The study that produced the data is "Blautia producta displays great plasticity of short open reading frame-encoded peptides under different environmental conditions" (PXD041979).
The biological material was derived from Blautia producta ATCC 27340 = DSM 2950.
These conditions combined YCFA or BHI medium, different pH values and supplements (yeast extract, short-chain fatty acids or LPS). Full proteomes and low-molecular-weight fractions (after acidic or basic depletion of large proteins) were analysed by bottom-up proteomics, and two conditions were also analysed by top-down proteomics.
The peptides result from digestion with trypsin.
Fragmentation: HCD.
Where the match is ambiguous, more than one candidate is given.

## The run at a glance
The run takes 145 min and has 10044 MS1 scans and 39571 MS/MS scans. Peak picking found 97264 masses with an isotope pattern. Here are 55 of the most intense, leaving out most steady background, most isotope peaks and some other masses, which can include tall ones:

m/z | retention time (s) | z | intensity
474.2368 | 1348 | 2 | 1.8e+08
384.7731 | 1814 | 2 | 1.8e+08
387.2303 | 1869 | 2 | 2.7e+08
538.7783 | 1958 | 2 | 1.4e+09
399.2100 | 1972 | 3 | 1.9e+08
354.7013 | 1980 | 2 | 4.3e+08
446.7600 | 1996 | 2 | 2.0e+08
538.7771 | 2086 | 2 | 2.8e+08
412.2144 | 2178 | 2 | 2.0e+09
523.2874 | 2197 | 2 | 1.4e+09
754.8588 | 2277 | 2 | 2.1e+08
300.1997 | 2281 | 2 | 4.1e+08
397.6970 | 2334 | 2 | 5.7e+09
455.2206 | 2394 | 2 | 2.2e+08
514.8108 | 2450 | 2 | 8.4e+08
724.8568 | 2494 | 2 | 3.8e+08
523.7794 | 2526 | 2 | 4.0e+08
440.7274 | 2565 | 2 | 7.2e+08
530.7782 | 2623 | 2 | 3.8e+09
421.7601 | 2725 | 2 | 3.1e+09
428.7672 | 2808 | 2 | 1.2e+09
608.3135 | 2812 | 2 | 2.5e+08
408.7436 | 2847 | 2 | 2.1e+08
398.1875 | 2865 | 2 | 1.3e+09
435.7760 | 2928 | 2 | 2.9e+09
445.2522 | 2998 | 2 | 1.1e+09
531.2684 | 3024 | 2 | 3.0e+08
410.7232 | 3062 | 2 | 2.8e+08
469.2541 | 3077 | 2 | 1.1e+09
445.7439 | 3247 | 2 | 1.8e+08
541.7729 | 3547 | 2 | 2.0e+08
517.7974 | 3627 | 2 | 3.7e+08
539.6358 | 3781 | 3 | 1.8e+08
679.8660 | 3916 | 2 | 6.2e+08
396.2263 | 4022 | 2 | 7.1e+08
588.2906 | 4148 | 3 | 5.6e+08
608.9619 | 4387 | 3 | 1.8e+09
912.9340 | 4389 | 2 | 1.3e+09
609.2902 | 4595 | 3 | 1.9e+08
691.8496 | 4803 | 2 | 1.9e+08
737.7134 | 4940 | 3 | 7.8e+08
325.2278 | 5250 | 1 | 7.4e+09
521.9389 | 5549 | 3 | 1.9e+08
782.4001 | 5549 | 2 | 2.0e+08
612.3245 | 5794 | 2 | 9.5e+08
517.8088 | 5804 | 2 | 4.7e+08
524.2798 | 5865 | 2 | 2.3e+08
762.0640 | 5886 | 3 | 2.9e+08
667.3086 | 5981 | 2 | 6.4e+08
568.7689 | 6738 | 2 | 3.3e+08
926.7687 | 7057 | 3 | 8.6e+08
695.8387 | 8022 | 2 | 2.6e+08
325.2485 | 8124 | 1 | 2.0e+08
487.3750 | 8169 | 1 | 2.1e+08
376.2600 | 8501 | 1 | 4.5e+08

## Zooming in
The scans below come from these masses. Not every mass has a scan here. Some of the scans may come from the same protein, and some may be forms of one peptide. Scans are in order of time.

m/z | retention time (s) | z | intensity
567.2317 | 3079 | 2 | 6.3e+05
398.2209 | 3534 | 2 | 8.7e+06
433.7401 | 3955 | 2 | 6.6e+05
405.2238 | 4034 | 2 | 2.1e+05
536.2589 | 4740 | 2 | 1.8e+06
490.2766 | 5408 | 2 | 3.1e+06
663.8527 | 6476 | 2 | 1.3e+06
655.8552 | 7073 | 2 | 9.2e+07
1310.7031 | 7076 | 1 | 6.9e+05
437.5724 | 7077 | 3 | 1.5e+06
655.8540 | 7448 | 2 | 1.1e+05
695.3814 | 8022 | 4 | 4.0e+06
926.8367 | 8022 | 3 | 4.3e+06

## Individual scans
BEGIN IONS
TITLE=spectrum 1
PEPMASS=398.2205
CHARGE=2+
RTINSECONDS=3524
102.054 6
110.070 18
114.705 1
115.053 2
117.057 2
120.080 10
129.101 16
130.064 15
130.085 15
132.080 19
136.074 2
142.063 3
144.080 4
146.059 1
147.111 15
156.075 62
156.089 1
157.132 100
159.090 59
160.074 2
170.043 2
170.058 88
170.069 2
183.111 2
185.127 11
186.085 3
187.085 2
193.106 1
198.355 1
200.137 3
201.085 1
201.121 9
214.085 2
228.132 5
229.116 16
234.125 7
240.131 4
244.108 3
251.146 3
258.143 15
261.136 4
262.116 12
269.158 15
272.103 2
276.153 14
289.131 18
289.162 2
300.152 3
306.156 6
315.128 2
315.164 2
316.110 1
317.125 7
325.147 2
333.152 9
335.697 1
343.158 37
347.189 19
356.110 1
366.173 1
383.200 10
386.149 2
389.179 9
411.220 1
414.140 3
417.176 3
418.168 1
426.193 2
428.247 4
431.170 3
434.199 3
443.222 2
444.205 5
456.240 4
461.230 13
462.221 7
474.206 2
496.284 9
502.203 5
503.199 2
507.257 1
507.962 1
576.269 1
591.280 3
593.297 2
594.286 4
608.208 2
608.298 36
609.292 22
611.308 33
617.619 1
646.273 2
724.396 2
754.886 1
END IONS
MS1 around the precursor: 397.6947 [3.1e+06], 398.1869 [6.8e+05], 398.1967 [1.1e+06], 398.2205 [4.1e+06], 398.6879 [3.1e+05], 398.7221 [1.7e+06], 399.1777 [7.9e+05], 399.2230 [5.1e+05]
Top candidate: AIDLNIH (prob. 99%)
Peak annotations:
Imm-H: 110.070
y1: 156.075
a2: 157.132
b2: 185.127
y4-NH3(2+): 240.131
y2-H2O: 251.146
y2: 269.158
b3: 300.152
y5(2+): 306.156
internal-DLN: 343.158
y3-NH3: 366.173
y3: 383.200
internal-IDLN: 456.240
y4: 496.284
y5-H2O: 593.297
y5-NH3: 594.286
y5: 611.308
y6: 724.396

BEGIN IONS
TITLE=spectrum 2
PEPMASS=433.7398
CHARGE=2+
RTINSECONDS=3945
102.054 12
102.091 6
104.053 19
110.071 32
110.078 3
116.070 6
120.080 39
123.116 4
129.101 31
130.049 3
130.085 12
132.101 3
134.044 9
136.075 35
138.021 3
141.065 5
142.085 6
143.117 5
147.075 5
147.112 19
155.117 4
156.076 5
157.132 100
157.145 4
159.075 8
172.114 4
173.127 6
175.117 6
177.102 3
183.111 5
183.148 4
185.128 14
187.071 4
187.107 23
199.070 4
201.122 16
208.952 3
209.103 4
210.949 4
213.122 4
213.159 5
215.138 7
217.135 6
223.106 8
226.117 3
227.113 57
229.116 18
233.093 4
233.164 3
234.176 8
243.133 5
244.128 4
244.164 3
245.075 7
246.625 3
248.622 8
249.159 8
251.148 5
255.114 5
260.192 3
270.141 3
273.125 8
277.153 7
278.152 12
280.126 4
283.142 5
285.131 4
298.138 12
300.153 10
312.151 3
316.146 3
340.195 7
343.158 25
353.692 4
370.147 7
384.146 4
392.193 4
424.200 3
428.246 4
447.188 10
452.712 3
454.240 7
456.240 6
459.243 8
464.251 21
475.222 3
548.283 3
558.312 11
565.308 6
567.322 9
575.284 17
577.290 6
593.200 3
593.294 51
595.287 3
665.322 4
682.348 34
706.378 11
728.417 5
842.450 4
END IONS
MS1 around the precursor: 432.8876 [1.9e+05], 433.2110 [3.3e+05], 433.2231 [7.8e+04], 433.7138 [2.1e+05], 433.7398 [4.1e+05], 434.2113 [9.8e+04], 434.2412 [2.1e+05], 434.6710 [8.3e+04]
Against scan 1, the neutral mass is about 71.04 Da heavier. Shared peaks include that scan's b2 and b3. Shifted by that mass: that scan's y1 to 227.113 (y2 here), y2 to 340.195 (y3 here), y3 to 454.240 (y4 here), y4 to 567.322 (y5 here), y5 to 682.348 (y6 here).
Top candidate: AIDLNIHA (prob. 98%)
Peak annotations:
Imm-H: 110.071
a2: 157.132
b2: 185.128
y2-H2O: 209.103
y2: 227.113
b3: 300.153
y3: 340.195
internal-DLN: 343.158
y4: 454.240
internal-IDLN: 456.240
y5: 567.322
y6-NH3: 665.322
y6: 682.348

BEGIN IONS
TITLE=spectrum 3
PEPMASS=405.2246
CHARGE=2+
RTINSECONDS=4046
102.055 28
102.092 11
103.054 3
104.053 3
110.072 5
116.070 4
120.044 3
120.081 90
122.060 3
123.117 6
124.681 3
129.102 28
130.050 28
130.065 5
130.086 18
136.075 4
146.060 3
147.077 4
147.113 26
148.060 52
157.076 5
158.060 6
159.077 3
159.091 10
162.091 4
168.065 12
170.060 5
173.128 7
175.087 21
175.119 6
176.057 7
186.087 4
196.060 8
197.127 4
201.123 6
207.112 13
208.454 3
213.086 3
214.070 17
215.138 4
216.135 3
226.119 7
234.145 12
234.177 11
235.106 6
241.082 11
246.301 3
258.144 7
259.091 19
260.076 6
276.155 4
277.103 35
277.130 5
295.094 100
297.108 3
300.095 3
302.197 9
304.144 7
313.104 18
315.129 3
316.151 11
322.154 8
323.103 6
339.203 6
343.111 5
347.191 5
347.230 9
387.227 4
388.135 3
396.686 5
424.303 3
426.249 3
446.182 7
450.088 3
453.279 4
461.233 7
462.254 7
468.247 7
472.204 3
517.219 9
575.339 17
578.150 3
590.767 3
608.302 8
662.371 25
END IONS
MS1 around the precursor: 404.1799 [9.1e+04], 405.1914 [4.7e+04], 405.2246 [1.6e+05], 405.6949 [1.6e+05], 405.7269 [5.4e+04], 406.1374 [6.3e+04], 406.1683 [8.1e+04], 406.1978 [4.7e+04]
Top candidate: FSLDLSK (prob. 99%)
Peak annotations:
Imm-F: 120.081
y1-H2O: 129.102
y1-NH3: 130.086
y1: 147.113
a2: 207.112
y2-H2O: 216.135
y2: 234.145
b2: 235.106
internal-SLD: 316.151
y3: 347.230
y4: 462.254
y5: 575.339
y6: 662.371

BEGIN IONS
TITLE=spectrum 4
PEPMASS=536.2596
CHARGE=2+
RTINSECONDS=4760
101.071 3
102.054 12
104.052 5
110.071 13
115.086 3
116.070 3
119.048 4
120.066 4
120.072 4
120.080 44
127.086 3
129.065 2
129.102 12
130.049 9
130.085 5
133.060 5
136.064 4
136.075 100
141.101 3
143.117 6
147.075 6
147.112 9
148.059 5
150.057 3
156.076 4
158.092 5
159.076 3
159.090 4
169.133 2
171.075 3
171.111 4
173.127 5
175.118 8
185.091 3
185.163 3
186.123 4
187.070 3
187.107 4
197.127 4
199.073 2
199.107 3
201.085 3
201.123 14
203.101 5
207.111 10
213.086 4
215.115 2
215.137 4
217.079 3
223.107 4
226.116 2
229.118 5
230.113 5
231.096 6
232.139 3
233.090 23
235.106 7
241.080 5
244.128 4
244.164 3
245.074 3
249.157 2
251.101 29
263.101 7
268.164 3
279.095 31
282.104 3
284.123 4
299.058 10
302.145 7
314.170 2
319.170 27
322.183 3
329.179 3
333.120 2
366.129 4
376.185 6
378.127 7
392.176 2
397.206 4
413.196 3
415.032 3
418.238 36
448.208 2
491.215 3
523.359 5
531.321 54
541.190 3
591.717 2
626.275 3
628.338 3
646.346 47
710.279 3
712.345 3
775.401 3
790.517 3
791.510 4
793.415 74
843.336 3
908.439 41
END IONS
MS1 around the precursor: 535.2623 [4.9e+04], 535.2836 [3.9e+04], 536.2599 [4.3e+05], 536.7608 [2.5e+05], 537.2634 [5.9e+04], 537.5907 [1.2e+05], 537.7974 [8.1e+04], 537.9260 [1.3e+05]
Top candidate: YDFDLVSGR (prob. 99%)
Peak annotations:
Imm-F: 120.080
Imm-Y: 136.075
y1-NH3: 158.092
y1: 175.118
internal-VS: 187.107
internal-DL-CO: 201.123
y2-NH3: 215.115
internal-VSG-H2O: 226.116
internal-DL: 229.118
y2: 232.139
internal-DF-CO: 235.106
internal-VSG: 244.128
a2: 251.101
internal-DF: 263.101
b2: 279.095
y3-NH3: 302.145
y3: 319.170
internal-FDL: 376.185
internal-DFD: 378.127
y4: 418.238
y5: 531.321
b4: 541.190
y6-H2O: 628.338
y6: 646.346
y7-H2O: 775.401
y7: 793.415
y8: 908.439

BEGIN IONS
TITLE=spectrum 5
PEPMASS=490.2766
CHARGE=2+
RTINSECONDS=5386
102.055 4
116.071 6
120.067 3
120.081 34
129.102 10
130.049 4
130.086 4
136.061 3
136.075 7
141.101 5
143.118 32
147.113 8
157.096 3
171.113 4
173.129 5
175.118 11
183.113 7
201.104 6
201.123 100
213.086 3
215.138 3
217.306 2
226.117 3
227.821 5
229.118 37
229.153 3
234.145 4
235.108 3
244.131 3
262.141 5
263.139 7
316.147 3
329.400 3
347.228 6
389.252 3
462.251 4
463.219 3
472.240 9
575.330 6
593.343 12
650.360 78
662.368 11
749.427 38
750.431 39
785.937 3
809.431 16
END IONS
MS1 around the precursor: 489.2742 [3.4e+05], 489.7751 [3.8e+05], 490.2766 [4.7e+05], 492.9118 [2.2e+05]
Against scan 3, this peptide measures about 170.10 Da heavier. Recurring here: scan 3's y1, y2, y3, y4, y5 and y6.
Top candidate: GIFSLDLSK (prob. 98%)
Peak annotations:
Imm-F: 120.081
y1-H2O: 129.102
y1-NH3: 130.086
a2: 143.118
y1: 147.113
b2: 171.113
y2: 234.145
internal-SLD: 316.147
y3: 347.228
y4: 462.251
internal-FSLD: 463.219
y5: 575.330
y6: 662.368
y7: 809.431

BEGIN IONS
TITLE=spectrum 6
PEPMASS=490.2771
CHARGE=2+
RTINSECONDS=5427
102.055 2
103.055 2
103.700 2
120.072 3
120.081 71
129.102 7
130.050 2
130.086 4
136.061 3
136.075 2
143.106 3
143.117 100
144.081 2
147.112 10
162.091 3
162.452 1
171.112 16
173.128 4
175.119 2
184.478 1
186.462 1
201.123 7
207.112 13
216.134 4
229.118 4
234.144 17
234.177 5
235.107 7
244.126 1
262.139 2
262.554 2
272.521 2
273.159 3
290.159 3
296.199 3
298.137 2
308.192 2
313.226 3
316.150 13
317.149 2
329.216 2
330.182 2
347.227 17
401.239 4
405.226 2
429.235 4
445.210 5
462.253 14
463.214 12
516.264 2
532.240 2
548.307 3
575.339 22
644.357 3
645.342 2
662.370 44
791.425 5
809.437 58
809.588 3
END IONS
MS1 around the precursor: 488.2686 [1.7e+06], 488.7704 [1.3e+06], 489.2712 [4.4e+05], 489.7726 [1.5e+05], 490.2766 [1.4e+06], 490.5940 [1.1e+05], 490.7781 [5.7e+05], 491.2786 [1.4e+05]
Same precursor as scan 5. Recurring here: scan 5's b2, y1, y2, y3, y4, y5, y6 and y7.
Top candidate: GIFSLDLSK (prob. 99%)
Peak annotations:
Imm-F: 120.081
y1-H2O: 129.102
y1-NH3: 130.086
a2: 143.117
y1: 147.112
b2: 171.112
internal-SL-CO: 173.128
internal-SL: 201.123
internal-FS-CO: 207.112
y2-H2O: 216.134
internal-LD: 229.118
y2: 234.144
internal-FS: 235.107
internal-SLD-H2O: 298.137
internal-SLD: 316.150
y3-H2O: 329.216
y3: 347.227
y7(2+): 405.226
internal-SLDL: 429.235
y4: 462.253
internal-FSLD: 463.214
y5: 575.339
y6-H2O: 644.357
y6-NH3: 645.342
y6: 662.370
y7-H2O: 791.425
y7: 809.437

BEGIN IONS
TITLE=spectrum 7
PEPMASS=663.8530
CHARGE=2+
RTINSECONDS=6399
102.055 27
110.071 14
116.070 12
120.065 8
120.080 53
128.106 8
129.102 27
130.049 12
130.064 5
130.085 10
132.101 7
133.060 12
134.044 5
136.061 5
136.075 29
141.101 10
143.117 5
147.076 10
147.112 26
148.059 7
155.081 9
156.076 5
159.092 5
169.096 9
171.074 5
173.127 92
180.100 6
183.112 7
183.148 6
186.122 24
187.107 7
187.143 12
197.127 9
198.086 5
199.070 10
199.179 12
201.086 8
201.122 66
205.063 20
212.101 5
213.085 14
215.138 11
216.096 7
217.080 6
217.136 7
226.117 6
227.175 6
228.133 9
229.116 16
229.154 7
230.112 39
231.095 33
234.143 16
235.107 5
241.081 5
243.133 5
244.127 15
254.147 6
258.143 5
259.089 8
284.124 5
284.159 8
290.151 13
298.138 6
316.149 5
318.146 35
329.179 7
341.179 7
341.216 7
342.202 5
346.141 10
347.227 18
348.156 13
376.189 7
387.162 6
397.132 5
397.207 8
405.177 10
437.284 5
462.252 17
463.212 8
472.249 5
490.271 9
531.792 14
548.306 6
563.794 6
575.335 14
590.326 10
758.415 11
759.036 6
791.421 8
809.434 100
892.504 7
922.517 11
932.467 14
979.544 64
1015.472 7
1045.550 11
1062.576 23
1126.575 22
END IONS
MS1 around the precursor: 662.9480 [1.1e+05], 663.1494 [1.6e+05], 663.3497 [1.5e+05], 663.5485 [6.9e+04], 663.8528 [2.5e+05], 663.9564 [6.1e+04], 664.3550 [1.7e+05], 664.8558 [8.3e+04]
Against scan 6, this peptide measures about 347.15 Da heavier. Shared peaks include scan 6's y1, y2, y3, y4, y5 and y7.
Top candidate: SIM[Oxidation]GIFSLDLSK (prob. 99%)
Peak annotations:
Imm-F: 120.080
y1-H2O: 129.102
y1-NH3: 130.085
y1: 147.112
a2: 173.127
b2-H2O: 183.112
b2: 201.122
internal-M[Oxidation]G: 205.063
internal-LD: 229.116
y2: 234.143
internal-FS: 235.107
b3-CH4SO: 284.159
internal-SLD-H2O: 298.138
internal-SLD: 316.149
internal-IM[Oxidation]G: 318.146
b4-CH4SO: 341.179
internal-LDL: 342.202
y3: 347.227
b3: 348.156
b4-H2O: 387.162
b4: 405.177
y4: 462.252
internal-FSLD: 463.212
y9(2+): 490.271
y10-CH4SO(2+): 531.792
y10(2+): 563.794
y5: 575.335
y7-H2O: 791.421
y7: 809.434
y8: 922.517
y9: 979.544
y10-CH4SO: 1062.576
y10: 1126.575

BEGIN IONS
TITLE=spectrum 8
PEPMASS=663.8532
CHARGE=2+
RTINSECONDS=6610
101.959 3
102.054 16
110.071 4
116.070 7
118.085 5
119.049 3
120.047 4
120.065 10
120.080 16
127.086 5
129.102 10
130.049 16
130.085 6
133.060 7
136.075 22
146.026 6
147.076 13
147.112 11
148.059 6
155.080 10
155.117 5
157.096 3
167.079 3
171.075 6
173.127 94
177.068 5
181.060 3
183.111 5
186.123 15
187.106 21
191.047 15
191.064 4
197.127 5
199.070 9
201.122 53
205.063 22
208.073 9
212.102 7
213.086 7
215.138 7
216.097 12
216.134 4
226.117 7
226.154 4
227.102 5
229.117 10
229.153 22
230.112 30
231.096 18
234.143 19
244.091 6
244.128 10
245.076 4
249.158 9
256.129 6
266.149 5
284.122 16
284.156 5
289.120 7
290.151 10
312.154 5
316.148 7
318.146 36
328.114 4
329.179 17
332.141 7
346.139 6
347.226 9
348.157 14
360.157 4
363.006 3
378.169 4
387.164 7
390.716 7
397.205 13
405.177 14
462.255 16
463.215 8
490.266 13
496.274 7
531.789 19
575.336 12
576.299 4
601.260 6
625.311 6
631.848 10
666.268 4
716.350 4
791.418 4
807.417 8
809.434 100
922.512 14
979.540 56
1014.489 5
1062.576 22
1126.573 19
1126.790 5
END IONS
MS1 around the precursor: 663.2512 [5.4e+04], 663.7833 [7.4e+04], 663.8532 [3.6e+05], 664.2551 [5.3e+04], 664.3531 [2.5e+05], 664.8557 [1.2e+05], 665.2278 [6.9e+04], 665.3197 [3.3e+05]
The same precursor as scan 7, but 4 min later. The peaks in common include that scan's y2, y3, y4, y5, y7, y8, y9 and y10.
Top candidate: SIM[Oxidation]GIFSLDLSK (prob. 99%)
Peak annotations:
Imm-F: 120.080
y1-H2O: 129.102
y1-NH3: 130.085
y1: 147.112
a2: 173.127
b2-H2O: 183.111
b2: 201.122
y2-H2O: 216.134
y2: 234.143
internal-SLD: 316.148
internal-IM[Oxidation]G: 318.146
y3: 347.226
b3: 348.157
b4-H2O: 387.164
b4: 405.177
y4: 462.255
internal-FSLD: 463.215
y5: 575.336
precursor-CH4SO(2+): 631.848
y7-H2O: 791.418
y7: 809.434
y8: 922.512
y9: 979.540
y10-CH4SO: 1062.576
y10: 1126.573

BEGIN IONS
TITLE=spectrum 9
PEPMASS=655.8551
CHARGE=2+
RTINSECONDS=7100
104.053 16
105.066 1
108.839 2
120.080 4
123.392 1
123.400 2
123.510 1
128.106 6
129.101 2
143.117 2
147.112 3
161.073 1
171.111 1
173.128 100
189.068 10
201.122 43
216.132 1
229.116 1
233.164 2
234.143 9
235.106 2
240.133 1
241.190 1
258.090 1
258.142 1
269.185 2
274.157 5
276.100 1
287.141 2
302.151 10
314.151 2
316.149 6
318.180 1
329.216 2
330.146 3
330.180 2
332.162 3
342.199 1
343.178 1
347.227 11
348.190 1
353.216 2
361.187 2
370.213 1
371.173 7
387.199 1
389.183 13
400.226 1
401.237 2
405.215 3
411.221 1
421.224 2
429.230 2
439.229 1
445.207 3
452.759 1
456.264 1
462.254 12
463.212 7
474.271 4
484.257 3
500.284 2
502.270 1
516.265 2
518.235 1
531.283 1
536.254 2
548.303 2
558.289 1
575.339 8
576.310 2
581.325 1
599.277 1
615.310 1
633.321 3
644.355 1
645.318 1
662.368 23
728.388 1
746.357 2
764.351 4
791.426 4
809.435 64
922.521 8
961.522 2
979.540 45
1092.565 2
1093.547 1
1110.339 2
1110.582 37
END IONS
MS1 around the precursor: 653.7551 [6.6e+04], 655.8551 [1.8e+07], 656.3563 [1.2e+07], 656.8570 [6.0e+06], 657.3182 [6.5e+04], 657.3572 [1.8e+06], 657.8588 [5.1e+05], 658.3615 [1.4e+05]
Against scan 7, the neutral mass is about 16.00 Da lighter. The peaks in common include that scan's y1, y2, y3, y4, y5, y7, y8 and y9. Moved by the same mass: that scan's b3 to 332.162, b4 to 389.183, y10 to 1110.582.
Top candidate: SIMGIFSLDLSK (prob. 99%)
Peak annotations:
Imm-M: 104.053
Imm-F: 120.080
y1-H2O: 129.101
internal-GI-CO: 143.117
y1: 147.112
internal-MG-CO: 161.073
internal-GI: 171.111
a2: 173.128
internal-MG: 189.068
b2: 201.122
y2-H2O: 216.132
internal-LD: 229.116
y2: 234.143
internal-FS: 235.106
internal-IMG: 302.151
b3-H2O: 314.151
internal-SLD: 316.149
internal-GIF: 318.180
y3-H2O: 329.216
internal-IFS-H2O: 330.180
b3: 332.162
internal-LDL: 342.199
y3: 347.227
internal-IFS: 348.190
a4: 361.187
b4-H2O: 371.173
b4: 389.183
internal-SLDL: 429.230
y8-H2O(2+): 452.759
y4: 462.254
a5: 474.271
b5-H2O: 484.257
b5: 502.270
y5: 575.339
y6-H2O: 644.355
y6: 662.368
y7-H2O: 791.426
y7: 809.435
y8: 922.521
y9-H2O: 961.522
y9: 979.540
y10-H2O: 1092.565
y10-NH3: 1093.547
y10: 1110.582

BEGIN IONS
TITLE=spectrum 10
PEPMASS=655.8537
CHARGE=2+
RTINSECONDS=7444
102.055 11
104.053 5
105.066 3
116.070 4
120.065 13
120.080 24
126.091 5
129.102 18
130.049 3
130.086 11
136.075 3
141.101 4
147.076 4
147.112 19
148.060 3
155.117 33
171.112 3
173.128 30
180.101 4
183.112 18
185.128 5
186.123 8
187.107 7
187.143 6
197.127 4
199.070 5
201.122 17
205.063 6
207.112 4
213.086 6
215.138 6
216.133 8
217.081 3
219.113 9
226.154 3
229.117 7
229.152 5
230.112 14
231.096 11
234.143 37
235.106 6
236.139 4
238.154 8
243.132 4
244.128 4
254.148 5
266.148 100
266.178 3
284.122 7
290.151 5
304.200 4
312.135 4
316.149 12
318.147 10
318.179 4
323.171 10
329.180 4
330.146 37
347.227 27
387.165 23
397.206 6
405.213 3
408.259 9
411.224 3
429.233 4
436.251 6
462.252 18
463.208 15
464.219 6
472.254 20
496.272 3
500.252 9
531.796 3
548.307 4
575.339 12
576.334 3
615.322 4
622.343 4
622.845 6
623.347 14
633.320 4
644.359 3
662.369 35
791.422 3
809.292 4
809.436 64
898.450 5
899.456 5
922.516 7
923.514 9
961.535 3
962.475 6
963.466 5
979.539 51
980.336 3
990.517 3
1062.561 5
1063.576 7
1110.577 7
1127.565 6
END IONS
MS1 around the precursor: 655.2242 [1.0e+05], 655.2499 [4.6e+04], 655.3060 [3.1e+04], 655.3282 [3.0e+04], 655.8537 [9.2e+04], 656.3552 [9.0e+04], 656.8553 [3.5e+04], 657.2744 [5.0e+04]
The same precursor as scan 9, but 6 min later. Recurring here: scan 9's y3, y4, y5, y6, y7, y8, y9 and y10.
Top candidate: SIMGIFSLDLSK (prob. 99%)
Peak annotations:
Imm-M: 104.053
Imm-F: 120.080
y1-H2O: 129.102
y1-NH3: 130.086
y1: 147.112
a2: 173.128
b2-H2O: 183.112
b2: 201.122
y2-H2O: 216.133
y2: 234.143
internal-SLD: 316.149
internal-GIF: 318.179
y6-NH3(2+): 323.171
y3: 347.227
internal-GIFS: 405.213
internal-SLDL: 429.233
y4: 462.252
y5: 575.339
y6-H2O: 644.359
y6: 662.369
y7-H2O: 791.422
y7: 809.436
y8: 922.516
y9-H2O: 961.535
y9: 979.539
y10: 1110.577

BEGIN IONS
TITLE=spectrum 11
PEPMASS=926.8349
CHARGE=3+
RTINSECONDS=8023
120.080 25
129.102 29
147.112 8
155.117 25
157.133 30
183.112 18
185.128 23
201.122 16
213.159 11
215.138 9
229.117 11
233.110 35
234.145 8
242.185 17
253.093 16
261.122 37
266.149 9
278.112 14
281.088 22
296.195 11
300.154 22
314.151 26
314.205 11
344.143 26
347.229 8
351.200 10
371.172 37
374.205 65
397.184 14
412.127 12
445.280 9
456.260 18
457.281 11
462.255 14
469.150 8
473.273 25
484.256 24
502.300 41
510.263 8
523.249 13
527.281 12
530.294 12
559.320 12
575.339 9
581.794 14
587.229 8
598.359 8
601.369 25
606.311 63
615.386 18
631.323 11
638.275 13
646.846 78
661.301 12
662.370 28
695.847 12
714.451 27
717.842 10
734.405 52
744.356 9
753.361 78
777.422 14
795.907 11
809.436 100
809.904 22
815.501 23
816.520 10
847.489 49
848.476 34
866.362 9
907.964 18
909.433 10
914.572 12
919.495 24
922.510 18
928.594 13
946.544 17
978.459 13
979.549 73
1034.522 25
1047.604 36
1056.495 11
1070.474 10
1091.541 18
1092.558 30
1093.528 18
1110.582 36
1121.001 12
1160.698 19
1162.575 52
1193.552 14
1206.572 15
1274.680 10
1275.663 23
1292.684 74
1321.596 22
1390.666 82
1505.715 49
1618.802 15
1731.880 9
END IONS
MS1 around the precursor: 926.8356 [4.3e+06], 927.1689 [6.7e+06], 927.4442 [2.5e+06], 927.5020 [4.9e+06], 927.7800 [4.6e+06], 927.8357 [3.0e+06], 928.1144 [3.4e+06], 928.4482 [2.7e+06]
Top candidate: AIDLNIHAADGALDDILTVLKPYLVD (prob. 99%)
Peak annotations:
a2: 157.133
b2: 185.128
y2: 233.110
internal-LTV-H2O: 296.195
b3: 300.154
internal-LTV: 314.205
internal-LDD: 344.143
internal-PYL: 374.205
internal-PYLV: 473.273
internal-LKPY: 502.300
b5: 527.281
b12(2+): 581.794
y5: 606.311
b14(2+): 695.847
y6: 734.405
b15-H2O(2+): 744.356
b15(2+): 753.361
b7: 777.422
b16(2+): 809.904
y7: 847.489
b18-H2O(2+): 907.964
b9: 919.495
b10: 1034.522
y9: 1047.604
b11: 1091.541
b12: 1162.575
b13: 1275.663
b15: 1505.715
b16: 1618.802
b17: 1731.880

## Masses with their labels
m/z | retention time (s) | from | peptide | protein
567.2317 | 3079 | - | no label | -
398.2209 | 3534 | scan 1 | AIDLNIH | HPr family phosphocarrier protein (A0ABX6JC16)
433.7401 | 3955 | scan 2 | AIDLNIHA | HPr family phosphocarrier protein (A0ABX6JC16)
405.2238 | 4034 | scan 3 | FSLDLSK | HPr family phosphocarrier protein (A0ABX6JC16)
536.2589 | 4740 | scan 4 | YDFDLVSGR | HPr family phosphocarrier protein (A0ABX6JC16)
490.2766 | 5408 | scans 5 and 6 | GIFSLDLSK | HPr family phosphocarrier protein (A0ABX6JC16)
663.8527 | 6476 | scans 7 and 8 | SIM[Oxidation]GIFSLDLSK | HPr family phosphocarrier protein (A0ABX6JC16)
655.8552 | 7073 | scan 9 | SIMGIFSLDLSK | HPr family phosphocarrier protein (A0ABX6JC16)
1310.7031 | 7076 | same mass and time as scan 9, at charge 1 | SIMGIFSLDLSK | HPr family phosphocarrier protein (A0ABX6JC16)
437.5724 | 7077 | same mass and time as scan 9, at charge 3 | SIMGIFSLDLSK | HPr family phosphocarrier protein (A0ABX6JC16)
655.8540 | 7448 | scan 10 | SIMGIFSLDLSK | HPr family phosphocarrier protein (A0ABX6JC16)
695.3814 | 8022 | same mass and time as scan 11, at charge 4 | AIDLNIHAADGALDDILTVLKPYLVD | HPr family phosphocarrier protein (A0ABX6JC16)
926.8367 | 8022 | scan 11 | AIDLNIHAADGALDDILTVLKPYLVD | HPr family phosphocarrier protein (A0ABX6JC16)

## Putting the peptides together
- Scans 1, 2, 3, 4, 5, 6, 7, 8, 9, 10 and 11: 7 peptides of HPr family phosphocarrier protein (GXM18_20570, A0ABX6JC16). These scans cover residues 26-34 and 41-78 of its 78 residues.